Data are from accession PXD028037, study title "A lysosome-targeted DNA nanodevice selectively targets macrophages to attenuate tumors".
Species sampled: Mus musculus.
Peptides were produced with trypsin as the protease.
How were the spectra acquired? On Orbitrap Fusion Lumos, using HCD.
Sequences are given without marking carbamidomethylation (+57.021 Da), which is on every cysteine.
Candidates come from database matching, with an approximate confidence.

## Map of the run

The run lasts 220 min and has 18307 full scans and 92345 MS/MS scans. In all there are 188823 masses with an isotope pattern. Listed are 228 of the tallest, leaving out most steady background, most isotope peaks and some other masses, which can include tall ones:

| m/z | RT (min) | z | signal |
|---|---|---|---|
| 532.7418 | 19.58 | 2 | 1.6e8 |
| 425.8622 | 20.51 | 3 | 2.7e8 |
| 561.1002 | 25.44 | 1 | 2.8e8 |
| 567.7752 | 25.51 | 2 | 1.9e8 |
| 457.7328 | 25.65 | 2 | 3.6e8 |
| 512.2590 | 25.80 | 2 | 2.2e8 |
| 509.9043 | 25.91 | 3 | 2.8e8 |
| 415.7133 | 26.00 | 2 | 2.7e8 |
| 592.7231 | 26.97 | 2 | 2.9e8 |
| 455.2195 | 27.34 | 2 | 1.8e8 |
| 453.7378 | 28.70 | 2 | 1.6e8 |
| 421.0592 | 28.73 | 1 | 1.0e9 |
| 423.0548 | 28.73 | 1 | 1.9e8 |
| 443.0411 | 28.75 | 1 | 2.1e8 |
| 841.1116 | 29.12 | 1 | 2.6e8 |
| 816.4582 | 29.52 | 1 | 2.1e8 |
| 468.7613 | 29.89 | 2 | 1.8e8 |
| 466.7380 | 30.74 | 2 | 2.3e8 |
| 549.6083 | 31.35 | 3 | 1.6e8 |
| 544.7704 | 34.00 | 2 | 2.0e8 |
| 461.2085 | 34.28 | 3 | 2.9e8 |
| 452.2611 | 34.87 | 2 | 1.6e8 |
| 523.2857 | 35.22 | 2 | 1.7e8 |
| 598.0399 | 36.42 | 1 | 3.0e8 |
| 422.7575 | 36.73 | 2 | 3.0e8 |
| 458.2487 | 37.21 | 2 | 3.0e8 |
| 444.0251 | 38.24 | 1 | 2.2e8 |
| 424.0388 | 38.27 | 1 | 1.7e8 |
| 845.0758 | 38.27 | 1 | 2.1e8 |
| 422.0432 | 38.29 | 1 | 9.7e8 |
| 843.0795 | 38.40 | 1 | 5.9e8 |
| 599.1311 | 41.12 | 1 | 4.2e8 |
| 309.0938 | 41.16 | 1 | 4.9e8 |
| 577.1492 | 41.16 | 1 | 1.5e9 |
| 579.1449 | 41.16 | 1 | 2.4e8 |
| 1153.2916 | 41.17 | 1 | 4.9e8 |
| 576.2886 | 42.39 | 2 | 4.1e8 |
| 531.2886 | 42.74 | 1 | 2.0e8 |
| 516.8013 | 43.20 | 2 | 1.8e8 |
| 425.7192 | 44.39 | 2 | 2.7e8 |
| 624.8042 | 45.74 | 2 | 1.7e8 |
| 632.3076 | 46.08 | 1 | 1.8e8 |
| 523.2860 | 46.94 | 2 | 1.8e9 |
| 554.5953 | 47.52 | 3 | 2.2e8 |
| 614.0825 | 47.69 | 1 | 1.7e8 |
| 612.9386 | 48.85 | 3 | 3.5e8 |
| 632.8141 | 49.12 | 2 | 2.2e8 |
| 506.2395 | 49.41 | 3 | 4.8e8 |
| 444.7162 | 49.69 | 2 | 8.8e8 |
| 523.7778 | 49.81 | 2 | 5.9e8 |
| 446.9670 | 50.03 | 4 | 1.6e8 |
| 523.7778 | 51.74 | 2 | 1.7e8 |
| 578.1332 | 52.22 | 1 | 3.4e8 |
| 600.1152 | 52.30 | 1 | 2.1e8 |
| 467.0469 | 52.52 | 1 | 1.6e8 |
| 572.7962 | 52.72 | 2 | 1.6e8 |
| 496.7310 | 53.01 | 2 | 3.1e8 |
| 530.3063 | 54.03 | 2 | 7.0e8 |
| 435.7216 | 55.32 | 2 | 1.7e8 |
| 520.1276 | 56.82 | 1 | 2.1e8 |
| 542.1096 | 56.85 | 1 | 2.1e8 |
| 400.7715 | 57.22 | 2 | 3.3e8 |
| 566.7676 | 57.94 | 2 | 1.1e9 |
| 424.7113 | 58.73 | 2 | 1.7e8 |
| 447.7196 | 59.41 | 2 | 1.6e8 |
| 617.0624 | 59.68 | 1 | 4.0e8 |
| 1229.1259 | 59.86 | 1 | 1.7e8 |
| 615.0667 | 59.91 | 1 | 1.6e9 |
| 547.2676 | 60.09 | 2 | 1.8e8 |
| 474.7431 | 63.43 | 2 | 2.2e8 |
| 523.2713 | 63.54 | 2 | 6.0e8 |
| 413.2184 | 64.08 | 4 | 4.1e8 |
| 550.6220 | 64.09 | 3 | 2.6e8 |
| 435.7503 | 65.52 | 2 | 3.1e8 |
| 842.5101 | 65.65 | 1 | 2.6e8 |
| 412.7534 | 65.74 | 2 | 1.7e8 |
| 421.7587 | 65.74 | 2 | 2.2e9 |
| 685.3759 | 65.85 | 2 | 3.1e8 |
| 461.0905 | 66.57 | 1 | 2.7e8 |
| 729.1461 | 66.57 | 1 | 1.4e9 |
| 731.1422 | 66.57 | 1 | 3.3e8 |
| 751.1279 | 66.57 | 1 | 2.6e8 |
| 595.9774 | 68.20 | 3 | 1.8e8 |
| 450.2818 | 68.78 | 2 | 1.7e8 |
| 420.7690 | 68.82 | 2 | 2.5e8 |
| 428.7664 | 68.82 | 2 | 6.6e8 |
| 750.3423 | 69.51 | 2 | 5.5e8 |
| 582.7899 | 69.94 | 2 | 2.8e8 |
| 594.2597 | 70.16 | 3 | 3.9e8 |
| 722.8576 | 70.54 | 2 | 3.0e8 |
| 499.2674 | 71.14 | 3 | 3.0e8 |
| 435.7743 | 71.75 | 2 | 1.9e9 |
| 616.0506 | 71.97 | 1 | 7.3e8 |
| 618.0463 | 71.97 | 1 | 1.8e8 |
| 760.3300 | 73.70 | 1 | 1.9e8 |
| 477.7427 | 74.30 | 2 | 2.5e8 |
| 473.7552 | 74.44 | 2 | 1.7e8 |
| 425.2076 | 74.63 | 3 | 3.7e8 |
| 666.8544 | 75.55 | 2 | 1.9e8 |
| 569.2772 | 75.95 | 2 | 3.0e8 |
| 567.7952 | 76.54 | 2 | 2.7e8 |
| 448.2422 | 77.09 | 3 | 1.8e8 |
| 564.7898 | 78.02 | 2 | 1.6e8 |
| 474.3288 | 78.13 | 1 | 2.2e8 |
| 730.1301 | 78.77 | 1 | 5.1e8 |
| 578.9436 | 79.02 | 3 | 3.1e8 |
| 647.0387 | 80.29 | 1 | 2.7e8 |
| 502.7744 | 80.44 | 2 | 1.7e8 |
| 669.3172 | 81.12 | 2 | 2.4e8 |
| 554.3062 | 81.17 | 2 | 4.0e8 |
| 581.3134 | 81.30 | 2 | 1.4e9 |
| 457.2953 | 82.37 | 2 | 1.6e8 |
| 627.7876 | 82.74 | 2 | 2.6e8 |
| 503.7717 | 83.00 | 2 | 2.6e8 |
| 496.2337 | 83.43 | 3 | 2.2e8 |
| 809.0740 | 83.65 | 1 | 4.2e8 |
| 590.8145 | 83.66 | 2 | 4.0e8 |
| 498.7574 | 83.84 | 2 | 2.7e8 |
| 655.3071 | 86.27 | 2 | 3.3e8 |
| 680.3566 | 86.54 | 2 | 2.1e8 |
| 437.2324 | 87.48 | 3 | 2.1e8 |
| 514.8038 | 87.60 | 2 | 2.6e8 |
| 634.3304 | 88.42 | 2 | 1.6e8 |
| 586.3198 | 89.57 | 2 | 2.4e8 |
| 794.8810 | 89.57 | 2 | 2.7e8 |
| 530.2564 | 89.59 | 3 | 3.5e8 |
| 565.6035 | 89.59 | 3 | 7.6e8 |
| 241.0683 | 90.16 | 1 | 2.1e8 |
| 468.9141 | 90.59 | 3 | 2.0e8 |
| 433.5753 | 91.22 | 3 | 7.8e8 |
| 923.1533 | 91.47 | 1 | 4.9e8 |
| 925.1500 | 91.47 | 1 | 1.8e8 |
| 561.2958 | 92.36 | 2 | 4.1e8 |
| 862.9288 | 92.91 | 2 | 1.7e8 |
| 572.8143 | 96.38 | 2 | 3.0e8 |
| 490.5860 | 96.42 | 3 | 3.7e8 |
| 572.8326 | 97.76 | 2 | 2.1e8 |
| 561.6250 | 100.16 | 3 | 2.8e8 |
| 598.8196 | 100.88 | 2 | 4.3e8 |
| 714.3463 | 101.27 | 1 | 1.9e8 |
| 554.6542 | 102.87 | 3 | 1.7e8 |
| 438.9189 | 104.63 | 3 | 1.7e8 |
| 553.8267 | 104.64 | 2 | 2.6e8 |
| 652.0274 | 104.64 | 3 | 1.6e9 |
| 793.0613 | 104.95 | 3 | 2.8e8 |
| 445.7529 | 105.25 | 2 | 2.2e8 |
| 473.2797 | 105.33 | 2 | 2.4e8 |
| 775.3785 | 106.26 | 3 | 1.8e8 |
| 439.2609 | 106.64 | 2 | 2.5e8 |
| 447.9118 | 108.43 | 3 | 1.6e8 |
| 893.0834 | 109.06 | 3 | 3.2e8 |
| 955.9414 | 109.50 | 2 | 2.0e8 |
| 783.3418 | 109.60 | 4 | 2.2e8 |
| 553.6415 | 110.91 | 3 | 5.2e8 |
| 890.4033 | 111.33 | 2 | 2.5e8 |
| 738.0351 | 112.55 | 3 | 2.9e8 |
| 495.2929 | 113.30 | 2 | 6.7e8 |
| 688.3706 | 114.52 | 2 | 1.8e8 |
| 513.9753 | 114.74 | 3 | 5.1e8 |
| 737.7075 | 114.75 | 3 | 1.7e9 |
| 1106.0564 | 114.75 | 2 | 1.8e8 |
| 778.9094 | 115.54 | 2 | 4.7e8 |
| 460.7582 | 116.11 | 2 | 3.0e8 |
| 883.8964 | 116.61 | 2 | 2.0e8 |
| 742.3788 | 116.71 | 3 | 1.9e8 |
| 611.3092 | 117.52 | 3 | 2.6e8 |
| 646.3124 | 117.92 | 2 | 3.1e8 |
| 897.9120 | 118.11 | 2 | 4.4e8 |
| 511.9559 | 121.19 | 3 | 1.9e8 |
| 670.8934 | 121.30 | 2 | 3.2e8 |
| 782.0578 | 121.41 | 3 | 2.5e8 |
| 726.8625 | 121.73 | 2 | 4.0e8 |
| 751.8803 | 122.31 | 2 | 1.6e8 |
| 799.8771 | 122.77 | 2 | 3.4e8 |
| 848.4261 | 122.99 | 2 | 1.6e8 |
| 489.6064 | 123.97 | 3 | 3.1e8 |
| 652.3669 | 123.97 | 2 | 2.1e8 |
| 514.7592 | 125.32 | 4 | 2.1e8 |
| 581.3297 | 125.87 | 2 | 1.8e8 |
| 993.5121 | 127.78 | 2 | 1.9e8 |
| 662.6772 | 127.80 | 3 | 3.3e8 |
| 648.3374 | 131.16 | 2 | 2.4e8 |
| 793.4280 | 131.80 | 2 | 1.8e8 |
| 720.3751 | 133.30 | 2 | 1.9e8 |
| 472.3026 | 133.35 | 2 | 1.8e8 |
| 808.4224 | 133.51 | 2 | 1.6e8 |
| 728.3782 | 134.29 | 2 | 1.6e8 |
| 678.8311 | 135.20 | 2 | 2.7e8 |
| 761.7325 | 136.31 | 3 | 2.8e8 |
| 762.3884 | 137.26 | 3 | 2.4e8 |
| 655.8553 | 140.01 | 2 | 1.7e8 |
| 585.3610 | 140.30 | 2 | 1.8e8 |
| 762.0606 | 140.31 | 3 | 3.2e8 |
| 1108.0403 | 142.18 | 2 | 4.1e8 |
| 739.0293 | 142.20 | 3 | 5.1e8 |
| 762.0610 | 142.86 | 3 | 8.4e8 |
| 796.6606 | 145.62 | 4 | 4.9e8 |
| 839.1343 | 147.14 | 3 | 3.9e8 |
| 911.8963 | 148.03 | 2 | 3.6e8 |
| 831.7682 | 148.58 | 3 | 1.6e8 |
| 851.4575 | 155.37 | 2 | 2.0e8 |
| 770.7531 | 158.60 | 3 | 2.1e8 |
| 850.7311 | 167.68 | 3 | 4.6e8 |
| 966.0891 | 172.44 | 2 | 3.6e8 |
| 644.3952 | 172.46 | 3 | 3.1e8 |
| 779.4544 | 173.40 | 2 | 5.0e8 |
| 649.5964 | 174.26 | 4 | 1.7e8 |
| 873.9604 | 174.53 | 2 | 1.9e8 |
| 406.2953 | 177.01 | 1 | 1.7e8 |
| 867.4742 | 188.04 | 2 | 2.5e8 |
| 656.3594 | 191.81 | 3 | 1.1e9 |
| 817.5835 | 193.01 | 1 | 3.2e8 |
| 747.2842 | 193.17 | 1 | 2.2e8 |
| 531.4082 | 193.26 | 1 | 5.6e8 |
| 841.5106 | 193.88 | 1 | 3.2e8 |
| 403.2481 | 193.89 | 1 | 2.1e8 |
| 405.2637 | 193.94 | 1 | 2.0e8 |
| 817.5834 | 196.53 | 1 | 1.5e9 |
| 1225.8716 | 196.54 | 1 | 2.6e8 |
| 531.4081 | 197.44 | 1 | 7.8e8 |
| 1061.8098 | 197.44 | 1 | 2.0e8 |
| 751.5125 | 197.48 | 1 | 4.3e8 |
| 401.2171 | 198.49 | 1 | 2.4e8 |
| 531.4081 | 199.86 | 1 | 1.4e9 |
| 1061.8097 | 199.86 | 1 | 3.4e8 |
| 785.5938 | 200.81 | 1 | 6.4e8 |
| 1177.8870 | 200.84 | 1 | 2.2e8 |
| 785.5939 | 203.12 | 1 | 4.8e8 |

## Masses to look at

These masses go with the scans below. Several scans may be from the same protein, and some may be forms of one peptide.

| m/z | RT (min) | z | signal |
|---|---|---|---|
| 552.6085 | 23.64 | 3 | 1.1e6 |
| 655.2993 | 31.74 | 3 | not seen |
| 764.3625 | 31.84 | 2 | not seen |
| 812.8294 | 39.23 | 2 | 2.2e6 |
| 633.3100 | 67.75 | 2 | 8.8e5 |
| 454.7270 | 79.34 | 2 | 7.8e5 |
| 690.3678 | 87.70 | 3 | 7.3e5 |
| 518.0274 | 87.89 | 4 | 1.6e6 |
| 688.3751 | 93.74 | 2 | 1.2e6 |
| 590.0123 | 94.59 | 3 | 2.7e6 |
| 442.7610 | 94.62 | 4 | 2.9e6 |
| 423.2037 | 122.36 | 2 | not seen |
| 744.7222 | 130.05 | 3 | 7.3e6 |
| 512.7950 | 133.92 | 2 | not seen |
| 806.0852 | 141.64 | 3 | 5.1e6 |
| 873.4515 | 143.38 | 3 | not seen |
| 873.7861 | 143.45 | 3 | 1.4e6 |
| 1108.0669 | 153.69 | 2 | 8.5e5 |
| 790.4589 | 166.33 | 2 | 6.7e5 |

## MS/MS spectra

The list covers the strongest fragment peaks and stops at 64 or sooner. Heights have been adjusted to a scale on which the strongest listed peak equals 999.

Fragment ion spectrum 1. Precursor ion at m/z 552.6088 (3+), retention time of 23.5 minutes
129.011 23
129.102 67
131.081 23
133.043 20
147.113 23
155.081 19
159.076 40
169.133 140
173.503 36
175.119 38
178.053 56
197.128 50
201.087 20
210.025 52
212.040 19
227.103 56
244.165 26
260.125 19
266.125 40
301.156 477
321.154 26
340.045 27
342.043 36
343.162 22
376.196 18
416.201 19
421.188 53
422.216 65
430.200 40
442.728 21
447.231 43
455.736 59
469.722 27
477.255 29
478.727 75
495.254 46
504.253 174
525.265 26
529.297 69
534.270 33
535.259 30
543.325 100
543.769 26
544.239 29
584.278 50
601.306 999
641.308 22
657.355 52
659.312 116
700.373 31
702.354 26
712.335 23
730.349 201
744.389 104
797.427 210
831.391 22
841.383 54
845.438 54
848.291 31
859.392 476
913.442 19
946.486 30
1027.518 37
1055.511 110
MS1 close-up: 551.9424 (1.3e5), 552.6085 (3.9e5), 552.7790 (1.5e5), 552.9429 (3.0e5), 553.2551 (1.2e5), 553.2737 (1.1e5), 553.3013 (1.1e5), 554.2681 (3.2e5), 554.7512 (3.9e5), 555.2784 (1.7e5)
Ion assignments:
155.081	internal-PG
169.133	internal-PV-CO
175.119	y1
197.128	internal-PV
201.087	internal-AE
227.103	internal-EP
301.156	y6^2+
321.154	b9-H2O^2+
376.196	y3
430.200	b11^2+
447.231	y4
469.722	b12-H2O^2+
478.727	b12^2+
504.253	y5
584.278	b8-H2O
601.306	y6
659.312	b9
700.373	y7
702.354	a10
712.335	b10-H2O
730.349	b10
797.427	y8
831.391	a11
841.383	b11-H2O
859.392	b11
1027.518	a13
1055.511	b13
Top hit: KGGGGTGSGAEPVPGASNR (0.99)
Source protein: Protein unc-119 homolog A (Unc119, Q9Z2R6)
Looks chimeric with: SATTSGAPGVEK [z=2] - y1 147.113, b2 159.076, b3 260.125, y5 529.297, y7 657.355, y8 744.389, y9 845.438, y10 946.486

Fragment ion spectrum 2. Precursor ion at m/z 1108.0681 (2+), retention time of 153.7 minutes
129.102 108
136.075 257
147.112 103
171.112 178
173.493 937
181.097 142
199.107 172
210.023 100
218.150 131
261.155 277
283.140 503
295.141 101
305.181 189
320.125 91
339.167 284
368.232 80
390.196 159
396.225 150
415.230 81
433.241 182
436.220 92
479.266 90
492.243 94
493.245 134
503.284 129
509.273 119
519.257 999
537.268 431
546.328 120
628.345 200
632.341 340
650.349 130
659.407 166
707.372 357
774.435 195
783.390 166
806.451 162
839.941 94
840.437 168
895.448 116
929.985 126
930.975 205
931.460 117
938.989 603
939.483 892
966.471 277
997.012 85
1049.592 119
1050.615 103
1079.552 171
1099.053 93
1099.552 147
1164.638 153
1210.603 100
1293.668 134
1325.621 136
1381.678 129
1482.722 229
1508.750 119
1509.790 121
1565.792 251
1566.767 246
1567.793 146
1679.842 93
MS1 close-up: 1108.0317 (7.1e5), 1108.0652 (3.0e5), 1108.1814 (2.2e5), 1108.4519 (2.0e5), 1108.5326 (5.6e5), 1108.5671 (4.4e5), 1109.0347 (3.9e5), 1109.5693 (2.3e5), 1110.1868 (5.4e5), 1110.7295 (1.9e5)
Ion assignments:
129.102	y1-H2O
147.112	y1
171.112	internal-LG
181.097	internal-PT-H2O
199.107	internal-PT
218.150	y2
305.181	y3
339.167	b3
415.230	y4-H2O
433.241	y4
436.220	b4
509.273	a5
519.257	b5-H2O
537.268	b5
546.328	y5
632.341	b6-H2O
650.349	b6
659.407	y6
707.372	b7
774.435	y7
783.390	y14^2+
839.941	y15^2+
840.437	y15^2+ isotope
929.985	y17-H2O^2+
938.989	y17^2+
939.483	y17^2+ isotope
1049.592	y9
1099.053	parent-H2O^2+
1099.552	parent-NH3^2+
1164.638	y10
1293.668	y11
1508.750	y13
1565.792	y14
Top hit: (pyro)-QINPTLGSQEDFKDLLQSAK (0.99)
Source protein: Amino acid transporter heavy chain SLC3A2 (Slc3a2, P10852)

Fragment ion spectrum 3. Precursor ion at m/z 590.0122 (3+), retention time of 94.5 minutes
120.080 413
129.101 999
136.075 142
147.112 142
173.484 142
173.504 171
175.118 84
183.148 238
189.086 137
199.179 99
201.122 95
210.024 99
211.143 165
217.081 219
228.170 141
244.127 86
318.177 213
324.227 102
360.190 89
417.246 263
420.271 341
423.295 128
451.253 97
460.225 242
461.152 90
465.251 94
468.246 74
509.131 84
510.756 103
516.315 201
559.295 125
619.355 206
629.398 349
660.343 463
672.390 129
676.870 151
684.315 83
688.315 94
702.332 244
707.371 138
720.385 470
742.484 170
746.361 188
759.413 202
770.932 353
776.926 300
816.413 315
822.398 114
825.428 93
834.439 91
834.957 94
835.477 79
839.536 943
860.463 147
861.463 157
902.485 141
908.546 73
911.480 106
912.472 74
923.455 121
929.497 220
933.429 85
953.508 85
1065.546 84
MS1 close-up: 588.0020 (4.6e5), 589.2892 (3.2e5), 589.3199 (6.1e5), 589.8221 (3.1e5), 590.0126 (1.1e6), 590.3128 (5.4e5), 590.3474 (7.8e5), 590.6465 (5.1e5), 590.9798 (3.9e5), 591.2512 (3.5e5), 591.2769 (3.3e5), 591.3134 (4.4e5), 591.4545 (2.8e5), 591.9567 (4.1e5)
Ion assignments:
129.101	y1-H2O
147.112	y1
211.143	b2-NH3
228.170	b2
244.127	y2-NH3
318.177	y3
324.227	internal-IPL
417.246	y4
420.271	y8^2+
423.295	internal-PLLV
461.152	internal-SEED
465.251	b8^2+
516.315	y5
629.398	y6
688.315	b6
742.484	y7
770.932	y14^2+
816.413	b7
839.536	y8
911.480	b8-H2O
912.472	b8-NH3
929.497	b8
Top hit: VKSEEDKIPLLVVGNK (0.99)
Source protein: Ras-related protein Ral-B (Ralb, Q9JIW9)
Looks chimeric with: LGFTVTVGNNR [z=2] - y1 175.118, y4 460.225, y5 559.295, y6 660.343, y7 759.413, y8 860.463

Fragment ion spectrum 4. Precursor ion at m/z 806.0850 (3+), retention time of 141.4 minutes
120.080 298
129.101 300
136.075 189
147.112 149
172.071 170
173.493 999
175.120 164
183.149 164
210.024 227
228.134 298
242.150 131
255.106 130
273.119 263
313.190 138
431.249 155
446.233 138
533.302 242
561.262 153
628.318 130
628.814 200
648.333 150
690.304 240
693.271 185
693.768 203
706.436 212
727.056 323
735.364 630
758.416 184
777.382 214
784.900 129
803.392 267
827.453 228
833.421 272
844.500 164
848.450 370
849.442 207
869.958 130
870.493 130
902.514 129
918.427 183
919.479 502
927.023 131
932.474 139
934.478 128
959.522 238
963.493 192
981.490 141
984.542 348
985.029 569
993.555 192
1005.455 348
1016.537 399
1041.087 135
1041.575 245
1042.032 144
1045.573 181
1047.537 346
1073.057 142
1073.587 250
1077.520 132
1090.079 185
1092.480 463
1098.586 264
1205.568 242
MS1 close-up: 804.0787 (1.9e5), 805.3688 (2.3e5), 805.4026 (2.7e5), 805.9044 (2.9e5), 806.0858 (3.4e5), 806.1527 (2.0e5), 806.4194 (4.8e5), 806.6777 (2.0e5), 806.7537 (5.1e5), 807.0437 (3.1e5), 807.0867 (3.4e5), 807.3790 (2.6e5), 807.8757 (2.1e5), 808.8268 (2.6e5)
Ion assignments:
175.120	y1
446.233	y4
561.262	y5
690.304	y6
803.392	y7
918.427	y8
919.479	b16-H2O^2+
1005.455	y9
1073.057	b19^2+
1092.480	y10
1098.586	b9
1205.568	y11
Top hit: LKQQQLDMLILSSDLEDSSPR (0.99)
Source protein: Caspase recruitment domain-containing protein 9 (Card9, A2AIV8)
Looks chimeric with: KVEEEVINDQALQALSDSLGTR [z=3] - y5 533.302, y6 648.333, y7 735.364, b7 827.453, y8 848.450

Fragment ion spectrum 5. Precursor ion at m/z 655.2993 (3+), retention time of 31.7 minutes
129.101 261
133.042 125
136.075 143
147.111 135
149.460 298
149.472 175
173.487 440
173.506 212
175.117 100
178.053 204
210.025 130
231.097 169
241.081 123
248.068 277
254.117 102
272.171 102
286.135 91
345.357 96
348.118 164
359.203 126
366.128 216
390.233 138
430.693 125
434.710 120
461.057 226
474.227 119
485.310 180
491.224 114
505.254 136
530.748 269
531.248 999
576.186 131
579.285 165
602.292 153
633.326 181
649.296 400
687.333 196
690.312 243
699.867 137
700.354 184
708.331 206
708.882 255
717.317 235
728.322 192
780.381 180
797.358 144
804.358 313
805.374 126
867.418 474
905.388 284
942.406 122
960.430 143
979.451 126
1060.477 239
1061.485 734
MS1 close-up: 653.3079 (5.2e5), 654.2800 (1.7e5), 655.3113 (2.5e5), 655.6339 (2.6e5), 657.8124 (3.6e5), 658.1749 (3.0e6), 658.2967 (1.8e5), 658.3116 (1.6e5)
Ion assignments:
129.101	y1-H2O
133.042	imm. C(cam)
147.111	y1
231.097	a2
241.081	b2-H2O
390.233	y3
491.224	b4-H2O
505.254	y4
633.326	y5
649.296	parent-H2O^3+
690.312	b6-H2O
708.331	b6
728.322	y12^2+
780.381	y6
867.418	y7
Top hit: EELHAQCTQSFQDKDK (0.99)
Source protein: Caspase recruitment domain-containing protein 9 (Card9, A2AIV8)

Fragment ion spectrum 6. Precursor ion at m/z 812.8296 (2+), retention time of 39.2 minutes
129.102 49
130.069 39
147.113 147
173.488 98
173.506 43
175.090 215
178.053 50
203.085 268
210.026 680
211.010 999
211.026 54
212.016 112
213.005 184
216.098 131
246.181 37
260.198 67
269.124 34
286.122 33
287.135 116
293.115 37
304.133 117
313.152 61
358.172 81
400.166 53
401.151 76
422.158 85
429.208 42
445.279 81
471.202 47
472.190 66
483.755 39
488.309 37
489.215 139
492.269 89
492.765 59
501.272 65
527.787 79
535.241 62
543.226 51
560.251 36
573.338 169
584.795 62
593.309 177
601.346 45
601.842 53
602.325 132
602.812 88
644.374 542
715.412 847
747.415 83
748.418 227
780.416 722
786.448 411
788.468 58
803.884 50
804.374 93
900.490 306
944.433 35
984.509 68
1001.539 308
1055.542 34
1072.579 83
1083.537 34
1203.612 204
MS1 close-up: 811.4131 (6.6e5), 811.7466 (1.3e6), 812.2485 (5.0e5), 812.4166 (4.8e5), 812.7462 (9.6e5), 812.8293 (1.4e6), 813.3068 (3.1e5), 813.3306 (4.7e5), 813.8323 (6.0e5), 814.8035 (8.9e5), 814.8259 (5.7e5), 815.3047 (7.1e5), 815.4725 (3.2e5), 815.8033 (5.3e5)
Ion assignments: none made
Top hit: no reliable match

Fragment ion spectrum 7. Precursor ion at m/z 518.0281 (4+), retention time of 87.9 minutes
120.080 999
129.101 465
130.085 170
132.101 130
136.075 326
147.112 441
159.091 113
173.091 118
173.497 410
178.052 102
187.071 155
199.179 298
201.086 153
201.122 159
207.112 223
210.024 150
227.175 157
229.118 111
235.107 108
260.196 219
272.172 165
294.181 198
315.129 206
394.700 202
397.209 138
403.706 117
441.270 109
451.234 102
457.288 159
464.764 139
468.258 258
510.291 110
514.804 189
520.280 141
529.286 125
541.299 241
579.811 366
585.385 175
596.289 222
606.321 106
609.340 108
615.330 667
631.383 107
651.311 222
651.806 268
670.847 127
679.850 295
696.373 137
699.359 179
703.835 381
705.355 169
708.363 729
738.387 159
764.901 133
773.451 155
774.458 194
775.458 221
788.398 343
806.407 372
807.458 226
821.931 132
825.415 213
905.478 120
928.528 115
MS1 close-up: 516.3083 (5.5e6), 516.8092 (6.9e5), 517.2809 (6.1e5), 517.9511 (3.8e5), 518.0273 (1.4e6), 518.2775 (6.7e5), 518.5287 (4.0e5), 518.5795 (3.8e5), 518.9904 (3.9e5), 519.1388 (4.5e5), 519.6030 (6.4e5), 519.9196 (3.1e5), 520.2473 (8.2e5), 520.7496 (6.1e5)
Ion assignments:
199.179	a2
227.175	b2
272.172	y2
315.129	internal-AEN
457.288	y4
464.764	y8^2+
520.280	y9-H2O^2+
529.286	y9^2+
541.299	b5
579.811	y10^2+
585.385	y5
606.321	y11-H2O^2+
615.330	y11^2+
670.847	y12-H2O^2+
679.850	y12^2+
699.359	y13-H2O^2+
708.363	y13^2+
764.901	y14^2+
821.931	y15^2+
928.528	y8
Top hit: ILAENLGEATEDLDKGKPR (0.99)
Source protein: Intermembrane lipid transfer protein VPS13C (Vps13c, Q8BX70)

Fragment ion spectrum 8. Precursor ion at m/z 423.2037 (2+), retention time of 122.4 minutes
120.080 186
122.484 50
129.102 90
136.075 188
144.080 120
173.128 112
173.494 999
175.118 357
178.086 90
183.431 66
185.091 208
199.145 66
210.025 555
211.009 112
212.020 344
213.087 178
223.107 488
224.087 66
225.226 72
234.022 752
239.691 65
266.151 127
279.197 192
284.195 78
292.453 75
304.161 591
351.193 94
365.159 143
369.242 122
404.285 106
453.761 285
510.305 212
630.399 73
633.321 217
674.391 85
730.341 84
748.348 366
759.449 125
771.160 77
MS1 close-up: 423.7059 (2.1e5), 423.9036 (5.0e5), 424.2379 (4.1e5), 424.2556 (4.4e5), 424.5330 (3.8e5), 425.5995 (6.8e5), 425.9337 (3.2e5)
Ion assignments:
175.118	y1
185.091	a2
213.087	b2
304.161	y2
633.321	y5
Top hit: DPLSEER (0.70); PDLSEER (0.05)
Two adjacent residues could be the other way round.
Source protein: Inositol hexakisphosphate and diphosphoinositol-pentakisphosphate kinase 1 (Ppip5k1, A2ARP1), if the peptide is right

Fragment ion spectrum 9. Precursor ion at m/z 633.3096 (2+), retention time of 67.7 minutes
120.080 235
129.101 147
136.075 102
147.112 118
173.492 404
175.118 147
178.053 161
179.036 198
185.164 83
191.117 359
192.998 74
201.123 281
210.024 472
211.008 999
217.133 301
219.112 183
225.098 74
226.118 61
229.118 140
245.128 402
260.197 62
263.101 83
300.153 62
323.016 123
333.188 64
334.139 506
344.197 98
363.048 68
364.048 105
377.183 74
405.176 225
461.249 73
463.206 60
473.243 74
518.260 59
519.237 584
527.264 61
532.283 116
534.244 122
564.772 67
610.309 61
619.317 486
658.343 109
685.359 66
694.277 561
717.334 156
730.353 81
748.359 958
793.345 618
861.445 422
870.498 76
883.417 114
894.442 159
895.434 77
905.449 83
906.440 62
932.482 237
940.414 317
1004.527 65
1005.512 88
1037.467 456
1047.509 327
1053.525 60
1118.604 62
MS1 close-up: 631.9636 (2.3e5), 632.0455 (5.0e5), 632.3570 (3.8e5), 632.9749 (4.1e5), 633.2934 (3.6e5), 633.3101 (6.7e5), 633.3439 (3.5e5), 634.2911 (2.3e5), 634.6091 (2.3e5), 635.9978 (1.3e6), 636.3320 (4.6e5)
Ion assignments:
120.080	imm. F
175.118	y1
191.117	a2
219.112	b2
300.153	internal-DAI
333.188	y3
334.139	b3
377.183	a4
405.176	b4
461.249	y4
518.260	b5
532.283	y5
619.317	y6
730.353	y7-H2O
748.359	y7
861.445	y8
932.482	y9
1047.509	y10
Top hit: AFDAIESAQSAR (0.99)
Source protein: Intermembrane lipid transfer protein VPS13C (Vps13c, Q8BX70)

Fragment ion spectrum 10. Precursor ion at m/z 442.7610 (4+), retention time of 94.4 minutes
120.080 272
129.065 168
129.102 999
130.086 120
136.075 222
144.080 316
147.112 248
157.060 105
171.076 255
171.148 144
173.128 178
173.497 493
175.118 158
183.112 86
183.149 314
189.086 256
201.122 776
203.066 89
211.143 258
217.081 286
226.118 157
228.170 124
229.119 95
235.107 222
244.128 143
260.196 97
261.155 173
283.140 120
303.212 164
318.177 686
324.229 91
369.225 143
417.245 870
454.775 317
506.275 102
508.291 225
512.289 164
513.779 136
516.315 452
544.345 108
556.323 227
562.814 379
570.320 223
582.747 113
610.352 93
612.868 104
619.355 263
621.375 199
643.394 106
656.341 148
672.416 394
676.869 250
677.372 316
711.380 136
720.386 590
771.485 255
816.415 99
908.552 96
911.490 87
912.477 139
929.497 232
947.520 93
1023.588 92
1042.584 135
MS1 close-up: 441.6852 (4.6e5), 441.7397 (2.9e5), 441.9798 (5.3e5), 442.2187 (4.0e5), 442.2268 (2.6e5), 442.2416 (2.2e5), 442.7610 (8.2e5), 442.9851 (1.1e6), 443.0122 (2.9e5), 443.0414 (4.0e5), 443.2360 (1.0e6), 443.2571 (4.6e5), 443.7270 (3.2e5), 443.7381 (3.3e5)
The same neutral mass as scan 3, in a different charge state and at about the same time. Shared peaks include scan 3's b2, b7, b8, y1, y3, y4 and y5.
Ion assignments:
129.102	y1-H2O
130.086	y1-NH3
147.112	y1
211.143	b2-NH3
228.170	b2
244.128	y2-NH3
261.155	y2
318.177	y3
324.229	internal-IPL
417.245	y4
513.779	b9^2+
516.315	y5
570.320	b10^2+
816.415	b7
911.490	b8-H2O
912.477	b8-NH3
929.497	b8
Top hit: VKSEEDKIPLLVVGNK (0.99)
Source protein: Ras-related protein Ral-B (Ralb, Q9JIW9)

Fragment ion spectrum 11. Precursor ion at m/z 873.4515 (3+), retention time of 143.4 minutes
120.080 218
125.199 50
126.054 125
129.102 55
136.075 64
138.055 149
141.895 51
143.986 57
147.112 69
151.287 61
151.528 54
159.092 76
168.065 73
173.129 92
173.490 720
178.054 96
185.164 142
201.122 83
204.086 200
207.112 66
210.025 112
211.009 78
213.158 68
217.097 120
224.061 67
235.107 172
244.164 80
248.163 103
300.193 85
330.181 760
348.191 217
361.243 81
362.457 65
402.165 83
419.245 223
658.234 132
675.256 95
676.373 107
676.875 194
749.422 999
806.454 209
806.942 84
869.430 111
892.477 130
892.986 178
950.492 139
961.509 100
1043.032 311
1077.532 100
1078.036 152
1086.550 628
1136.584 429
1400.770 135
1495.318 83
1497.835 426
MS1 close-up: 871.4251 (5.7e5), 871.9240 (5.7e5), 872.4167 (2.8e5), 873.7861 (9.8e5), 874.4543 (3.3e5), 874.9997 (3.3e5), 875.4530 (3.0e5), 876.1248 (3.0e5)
Ion assignments:
120.080	imm. F
129.102	y1-H2O
147.112	y1
173.129	internal-SL-CO
185.164	internal-LV-CO
201.122	internal-SL
207.112	a2
213.158	internal-LV
217.097	b2-H2O
235.107	b2
248.163	y2
300.193	internal-SLV
330.181	b3-H2O
348.191	b3
361.243	y3
749.422	y13^2+
806.454	y14^2+
892.477	y16^2+
892.986	y16^2+ isotope
1043.032	y19^2+
1077.532	y20-H2O^2+
1078.036	y20-NH3^2+
1086.550	y20^2+
1400.770	y12
1497.835	y13
Top hit: FSLVSGEDTANPPVIDKMEVQLTK (0.90)
Source protein: Intermembrane lipid transfer protein VPS13C (Vps13c, Q8BX70)

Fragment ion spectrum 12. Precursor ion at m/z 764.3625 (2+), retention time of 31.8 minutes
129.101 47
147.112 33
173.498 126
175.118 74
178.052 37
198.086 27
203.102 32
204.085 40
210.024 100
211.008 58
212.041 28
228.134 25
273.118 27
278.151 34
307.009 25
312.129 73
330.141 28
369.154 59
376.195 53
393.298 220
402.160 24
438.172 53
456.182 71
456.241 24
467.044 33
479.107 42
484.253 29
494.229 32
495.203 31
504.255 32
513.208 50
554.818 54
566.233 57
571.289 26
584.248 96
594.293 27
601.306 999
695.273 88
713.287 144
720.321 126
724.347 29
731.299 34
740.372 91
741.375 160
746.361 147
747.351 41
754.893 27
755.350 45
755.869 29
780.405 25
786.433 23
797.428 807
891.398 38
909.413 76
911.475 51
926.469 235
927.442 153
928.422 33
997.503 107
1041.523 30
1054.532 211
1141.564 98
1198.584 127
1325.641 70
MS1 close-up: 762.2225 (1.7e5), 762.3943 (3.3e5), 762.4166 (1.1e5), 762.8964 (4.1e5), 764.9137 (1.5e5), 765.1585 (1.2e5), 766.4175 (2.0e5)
Relative to scan 1, this peptide measures about 128.09 Da lighter. Recurring here: that scan's y1, y3, y5, y6 and y8. Moved by the same mass: scan 1's b11 to 731.299 (b10 here).
Ion assignments:
175.118	y1
273.118	internal-ASN
312.129	b5-H2O
330.141	b5
369.154	b6-H2O
376.195	y3
456.182	b7-H2O
504.255	y5
513.208	b8-H2O
571.289	y12^2+
584.248	b9-H2O
601.306	y6
713.287	b10-H2O
731.299	b10
755.350	parent-H2O^2+
780.405	y8-NH3
797.428	y8
909.413	b12-H2O
926.469	y9
997.503	y10
1054.532	y11
1141.564	y12
1198.584	y13
Top hit: GGGGTGSGAEPVPGASNR (0.99)
Source protein: Protein unc-119 homolog A (Unc119, Q9Z2R6)

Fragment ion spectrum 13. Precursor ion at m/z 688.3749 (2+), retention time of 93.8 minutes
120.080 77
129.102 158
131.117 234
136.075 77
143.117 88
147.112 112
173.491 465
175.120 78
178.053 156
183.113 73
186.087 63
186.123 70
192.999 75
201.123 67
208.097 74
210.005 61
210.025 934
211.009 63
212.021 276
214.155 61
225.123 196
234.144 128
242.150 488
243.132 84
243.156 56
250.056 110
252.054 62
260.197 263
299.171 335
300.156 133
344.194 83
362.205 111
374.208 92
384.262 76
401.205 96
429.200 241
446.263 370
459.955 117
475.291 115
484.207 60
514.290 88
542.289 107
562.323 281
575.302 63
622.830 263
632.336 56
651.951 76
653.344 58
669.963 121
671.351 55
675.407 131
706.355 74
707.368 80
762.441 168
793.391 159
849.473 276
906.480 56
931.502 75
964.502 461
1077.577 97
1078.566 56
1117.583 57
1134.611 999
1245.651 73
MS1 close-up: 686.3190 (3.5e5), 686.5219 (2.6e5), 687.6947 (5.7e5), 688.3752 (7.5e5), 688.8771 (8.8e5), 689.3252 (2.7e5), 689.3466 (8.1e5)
Ion assignments:
129.102	y1-H2O
147.112	y1
183.113	internal-SL-H2O
186.087	internal-QG
201.123	internal-SL
214.155	a2
225.123	b2-NH3
234.144	y2
242.150	b2
299.171	b3
344.194	y3-H2O
362.205	y3
475.291	y4
562.323	y5
622.830	y12-H2O^2+
675.407	y6
762.441	y7
849.473	y8
964.502	y9
1077.577	y10
1117.583	y11-NH3
1134.611	y11
1245.651	y12-NH3
Top hit: IQGLDSSLSLQSK (0.99)
Source protein: Intermembrane lipid transfer protein VPS13C (Vps13c, Q8BX70)

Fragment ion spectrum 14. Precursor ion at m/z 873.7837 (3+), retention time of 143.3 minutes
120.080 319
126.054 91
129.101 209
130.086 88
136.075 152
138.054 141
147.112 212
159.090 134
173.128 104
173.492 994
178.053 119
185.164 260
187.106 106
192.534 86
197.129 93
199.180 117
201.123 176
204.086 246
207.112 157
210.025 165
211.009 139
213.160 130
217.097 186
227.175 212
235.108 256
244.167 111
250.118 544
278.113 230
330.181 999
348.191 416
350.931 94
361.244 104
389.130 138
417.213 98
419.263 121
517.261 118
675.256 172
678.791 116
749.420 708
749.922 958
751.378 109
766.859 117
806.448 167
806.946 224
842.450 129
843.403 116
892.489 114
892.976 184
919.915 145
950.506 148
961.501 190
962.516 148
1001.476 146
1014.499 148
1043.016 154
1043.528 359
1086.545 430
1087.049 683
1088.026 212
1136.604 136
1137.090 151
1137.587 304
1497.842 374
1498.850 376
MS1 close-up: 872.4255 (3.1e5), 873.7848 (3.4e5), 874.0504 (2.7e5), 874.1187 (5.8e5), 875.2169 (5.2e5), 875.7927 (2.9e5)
Ion assignments:
120.080	imm. F
129.101	y1-H2O
130.086	y1-NH3
147.112	y1
207.112	a2
217.097	b2-H2O
235.108	b2
330.181	b3-H2O
348.191	b3
361.244	y3
389.130	internal-SGED
749.420	y13^2+
749.922	y13^2+ isotope
806.448	y14^2+
806.946	y14^2+ isotope
892.489	y16^2+
1014.499	y18^2+
1043.016	y19^2+
1086.545	y20^2+
1087.049	y20^2+ isotope
1497.842	y13
1498.850	y13 isotope
Top hit: FSLVSGEDTANPPVIDKMEVQLTK as its M+1 isotope (0.55); FSLVSGEDTAN(deam)PPVIDKMEVQLTK (0.30)
Deamidation and a 13C precursor both add about 1 Da.
Source protein: Intermembrane lipid transfer protein VPS13C (Vps13c, Q8BX70)

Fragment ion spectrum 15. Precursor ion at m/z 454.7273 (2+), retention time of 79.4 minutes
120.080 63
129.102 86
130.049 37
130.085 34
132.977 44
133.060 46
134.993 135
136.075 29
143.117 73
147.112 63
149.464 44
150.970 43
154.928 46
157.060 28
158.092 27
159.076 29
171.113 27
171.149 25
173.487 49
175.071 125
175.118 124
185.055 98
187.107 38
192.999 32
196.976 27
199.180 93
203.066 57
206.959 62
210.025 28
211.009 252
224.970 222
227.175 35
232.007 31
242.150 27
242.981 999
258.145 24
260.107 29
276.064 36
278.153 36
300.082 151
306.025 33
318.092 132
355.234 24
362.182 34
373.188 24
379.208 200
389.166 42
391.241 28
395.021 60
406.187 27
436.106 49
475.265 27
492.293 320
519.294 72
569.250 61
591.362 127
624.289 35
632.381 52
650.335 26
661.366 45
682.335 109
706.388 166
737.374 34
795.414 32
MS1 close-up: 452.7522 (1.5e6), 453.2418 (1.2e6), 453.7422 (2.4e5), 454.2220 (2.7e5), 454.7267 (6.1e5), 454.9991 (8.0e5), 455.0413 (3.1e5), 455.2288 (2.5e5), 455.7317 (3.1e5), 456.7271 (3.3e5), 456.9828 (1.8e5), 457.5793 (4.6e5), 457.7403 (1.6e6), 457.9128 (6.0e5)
Ion assignments:
120.080	imm. F
158.092	y1-NH3
175.071	a2
175.118	y1
185.055	b2-H2O
203.066	b2
300.082	b3-H2O
318.092	b3
362.182	y3-NH3
379.208	y3
475.265	y4-NH3
492.293	y4
569.250	b6-H2O
591.362	y5
706.388	y6
Top hit: DSDVIGFR (0.99)
Source protein: Intermembrane lipid transfer protein VPS13C (Vps13c, Q8BX70)

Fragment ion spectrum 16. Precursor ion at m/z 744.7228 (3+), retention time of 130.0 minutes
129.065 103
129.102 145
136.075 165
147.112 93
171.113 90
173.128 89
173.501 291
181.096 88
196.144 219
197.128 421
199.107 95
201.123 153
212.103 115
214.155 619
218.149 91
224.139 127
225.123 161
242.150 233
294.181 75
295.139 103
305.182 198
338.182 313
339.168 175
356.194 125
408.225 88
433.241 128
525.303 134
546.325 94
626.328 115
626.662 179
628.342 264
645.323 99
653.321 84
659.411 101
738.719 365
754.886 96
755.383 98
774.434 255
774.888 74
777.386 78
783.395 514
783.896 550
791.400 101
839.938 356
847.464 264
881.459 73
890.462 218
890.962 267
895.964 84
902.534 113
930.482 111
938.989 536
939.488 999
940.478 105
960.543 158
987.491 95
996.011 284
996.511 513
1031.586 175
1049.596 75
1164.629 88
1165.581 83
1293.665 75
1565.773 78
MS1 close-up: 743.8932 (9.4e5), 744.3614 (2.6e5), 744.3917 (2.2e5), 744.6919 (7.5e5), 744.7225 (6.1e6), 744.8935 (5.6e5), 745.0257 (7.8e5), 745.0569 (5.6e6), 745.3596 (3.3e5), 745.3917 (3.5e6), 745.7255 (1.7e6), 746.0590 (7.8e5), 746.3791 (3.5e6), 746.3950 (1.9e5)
Against scan 2, the neutral mass is about 17.02 Da heavier. Recurring here: that scan's y7, y9, y10, y11, y14, y14^2+, y15^2+ and y17^2+. Moved by the same mass: scan 2's b3 to 356.194.
Ion assignments:
129.102	y1-H2O
147.112	y1
171.113	internal-LG
181.096	internal-PT-H2O
199.107	internal-PT
201.123	y2-NH3
212.103	internal-NP
214.155	a2
218.149	y2
224.139	b2-H2O
225.123	b2-NH3
242.150	b2
305.182	y3
338.182	b3-H2O
339.168	b3-NH3
356.194	b3
433.241	y4
525.303	y9^2+
546.325	y5
626.328	y17^3+
626.662	y17^3+ isotope
659.411	y6
738.719	parent-H2O^3+
754.886	y13^2+
755.383	y13^2+ isotope
774.434	y7
774.888	y14-NH3^2+
783.395	y14^2+
783.896	y14^2+ isotope
839.938	y15^2+
881.459	y16-H2O^2+
890.462	y16^2+
890.962	y16^2+ isotope
902.534	y8
930.482	y17-NH3^2+
938.989	y17^2+
939.488	b9
987.491	y18-NH3^2+
996.011	y18^2+
996.511	y18^2+ isotope
1031.586	y9-H2O
1049.596	y9
1164.629	y10
1293.665	y11
1565.773	y14
Top hit: QINPTLGSQEDFKDLLQSAK (0.99)
Source protein: Amino acid transporter heavy chain SLC3A2 (Slc3a2, P10852)

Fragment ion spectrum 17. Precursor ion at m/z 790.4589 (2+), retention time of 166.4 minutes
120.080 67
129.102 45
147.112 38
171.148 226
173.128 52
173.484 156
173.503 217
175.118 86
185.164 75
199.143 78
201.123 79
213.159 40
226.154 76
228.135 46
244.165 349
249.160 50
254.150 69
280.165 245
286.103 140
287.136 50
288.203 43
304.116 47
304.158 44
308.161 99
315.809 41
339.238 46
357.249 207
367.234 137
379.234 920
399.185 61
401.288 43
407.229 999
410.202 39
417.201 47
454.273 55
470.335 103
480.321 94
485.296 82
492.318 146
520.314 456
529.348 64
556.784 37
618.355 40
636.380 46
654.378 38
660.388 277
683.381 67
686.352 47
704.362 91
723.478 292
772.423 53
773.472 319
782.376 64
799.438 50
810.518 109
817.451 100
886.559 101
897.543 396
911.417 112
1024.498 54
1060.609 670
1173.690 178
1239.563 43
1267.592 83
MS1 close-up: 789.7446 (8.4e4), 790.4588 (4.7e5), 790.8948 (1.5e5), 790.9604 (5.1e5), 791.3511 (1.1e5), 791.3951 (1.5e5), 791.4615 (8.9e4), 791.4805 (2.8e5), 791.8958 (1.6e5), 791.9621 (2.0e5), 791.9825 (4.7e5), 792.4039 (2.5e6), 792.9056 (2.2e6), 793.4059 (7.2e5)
Ion assignments:
129.102	y1-H2O
147.112	y1
171.148	internal-VV-CO
185.164	internal-VI-CO
199.143	internal-VV
213.159	internal-VI
226.154	y2-H2O
244.165	y2
254.150	internal-PGV
280.165	a3
308.161	b3
339.238	y3-H2O
357.249	y3
367.234	internal-PGVI
379.234	a4
407.229	b4
470.335	y4
480.321	internal-PGVIL
492.318	a5
520.314	b5
683.381	b6
723.478	y7
810.518	y8
897.543	y9
1060.609	y10
1173.690	y11
Top hit: (pyro)-QPVVIYSSPGVILPK (0.99)
Source protein: Carnitine O-acetyltransferase (Crat, P47934)

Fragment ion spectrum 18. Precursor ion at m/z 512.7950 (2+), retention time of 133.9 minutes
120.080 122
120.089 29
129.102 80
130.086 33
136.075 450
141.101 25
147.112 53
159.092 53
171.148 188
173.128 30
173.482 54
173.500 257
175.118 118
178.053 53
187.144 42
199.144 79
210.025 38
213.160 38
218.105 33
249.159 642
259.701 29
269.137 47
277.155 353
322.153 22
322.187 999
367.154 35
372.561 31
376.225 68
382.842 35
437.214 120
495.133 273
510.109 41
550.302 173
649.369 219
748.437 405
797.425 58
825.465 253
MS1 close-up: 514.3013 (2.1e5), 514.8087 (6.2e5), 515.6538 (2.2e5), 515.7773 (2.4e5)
Ion assignments:
120.080	imm. F
136.075	imm. Y
171.148	internal-VV-CO
175.118	y1
199.144	internal-VV
213.160	internal-LV
249.159	a2
277.155	b2
322.187	y2
376.225	b3
437.214	y3
550.302	y4
649.369	y5
748.437	y6
Top hit: YLVVLN(deam)FR (0.99)
Source protein: Amino acid transporter heavy chain SLC3A2 (Slc3a2, P10852)

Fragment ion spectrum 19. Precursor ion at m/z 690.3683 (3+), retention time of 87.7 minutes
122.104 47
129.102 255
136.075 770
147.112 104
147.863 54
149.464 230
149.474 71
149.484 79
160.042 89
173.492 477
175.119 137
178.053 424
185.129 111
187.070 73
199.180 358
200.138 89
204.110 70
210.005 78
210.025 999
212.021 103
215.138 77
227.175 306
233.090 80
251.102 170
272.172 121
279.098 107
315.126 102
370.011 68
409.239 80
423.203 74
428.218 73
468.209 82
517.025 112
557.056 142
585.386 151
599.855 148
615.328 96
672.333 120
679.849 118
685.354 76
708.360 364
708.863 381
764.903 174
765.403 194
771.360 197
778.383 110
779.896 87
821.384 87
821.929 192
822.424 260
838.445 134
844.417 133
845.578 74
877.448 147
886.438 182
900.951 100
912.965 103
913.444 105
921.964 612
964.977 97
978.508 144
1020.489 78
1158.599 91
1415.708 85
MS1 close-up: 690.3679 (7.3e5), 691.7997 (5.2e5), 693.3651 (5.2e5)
Same neutral mass as scan 7, at another charge and at about the same time. Recurring here: that scan's b2, y2, y5, y11^2+, y12^2+, y13^2+, y14^2+ and y15^2+.
Ion assignments:
175.119	y1
199.180	a2
227.175	b2
272.172	y2
409.239	b4-H2O
585.386	y5
615.328	y11^2+
679.849	y12^2+
708.360	y13^2+
708.863	y13^2+ isotope
764.903	y14^2+
765.403	y14^2+ isotope
821.929	y15^2+
822.424	y15^2+ isotope
877.448	y16-H2O^2+
886.438	y16^2+
912.965	y17-H2O^2+
913.444	y17-NH3^2+
921.964	y17^2+
978.508	y18^2+
1158.599	y10
1415.708	y13
Top hit: ILAENLGEATEDLDKGKPR (0.99)
Source protein: Intermembrane lipid transfer protein VPS13C (Vps13c, Q8BX70)

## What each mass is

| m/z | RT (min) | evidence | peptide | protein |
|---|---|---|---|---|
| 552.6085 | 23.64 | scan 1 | KGGGGTGSGAEPVPGASNR | Unc119 |
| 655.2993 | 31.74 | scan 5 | EELHAQCTQSFQDKDK | Card9 |
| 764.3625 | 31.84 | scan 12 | GGGGTGSGAEPVPGASNR | Unc119 |
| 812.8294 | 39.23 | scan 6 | unknown | - |
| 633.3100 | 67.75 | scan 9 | AFDAIESAQSAR | Vps13c |
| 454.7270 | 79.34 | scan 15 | DSDVIGFR | Vps13c |
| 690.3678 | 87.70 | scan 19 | ILAENLGEATEDLDKGKPR | Vps13c |
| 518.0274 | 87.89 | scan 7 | ILAENLGEATEDLDKGKPR | Vps13c |
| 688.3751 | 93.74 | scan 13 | IQGLDSSLSLQSK | Vps13c |
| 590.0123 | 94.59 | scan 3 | VKSEEDKIPLLVVGNK | Ralb |
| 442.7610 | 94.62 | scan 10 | VKSEEDKIPLLVVGNK | Ralb |
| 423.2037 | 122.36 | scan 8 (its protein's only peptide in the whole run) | DPLSEER (uncertain) | Ppip5k1, if the peptide is right (rests on one peptide) |
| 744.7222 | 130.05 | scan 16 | QINPTLGSQEDFKDLLQSAK | Slc3a2 |
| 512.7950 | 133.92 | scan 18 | YLVVLN(deam)FR | Slc3a2 |
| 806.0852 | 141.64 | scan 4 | LKQQQLDMLILSSDLEDSSPR | Card9 |
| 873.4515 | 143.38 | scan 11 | FSLVSGEDTANPPVIDKMEVQLTK | Vps13c |
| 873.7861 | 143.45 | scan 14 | FSLVSGEDTANPPVIDKMEVQLTK as its M+1 isotope (uncertain) | Vps13c |
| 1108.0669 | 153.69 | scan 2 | (pyro)-QINPTLGSQEDFKDLLQSAK | Slc3a2 |
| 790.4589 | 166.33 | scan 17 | (pyro)-QPVVIYSSPGVILPK | Crat |

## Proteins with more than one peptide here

- Scans 1 and 12: 2 peptides of Protein unc-119 homolog A (Unc119, Q9Z2R6). These scans cover residues 5-23 of its 240 residues.
- Scans 2, 16 and 18: 2 peptides of Amino acid transporter heavy chain SLC3A2 (Slc3a2, P10852). These scans cover residues 172-191 and 456-463 of its 526 residues.
- Scans 4 and 5: 2 peptides of Caspase recruitment domain-containing protein 9 (Card9, A2AIV8). These scans cover residues 365-380 and 413-433 of its 536 residues.
- Scans 7, 9, 11, 13, 14, 15 and 19: 5 peptides of Intermembrane lipid transfer protein VPS13C (Vps13c, Q8BX70). These scans cover residues 1076-1083, 1107-1119, 1273-1296, 1364-1382 and 3717-3728 of its 3748 residues.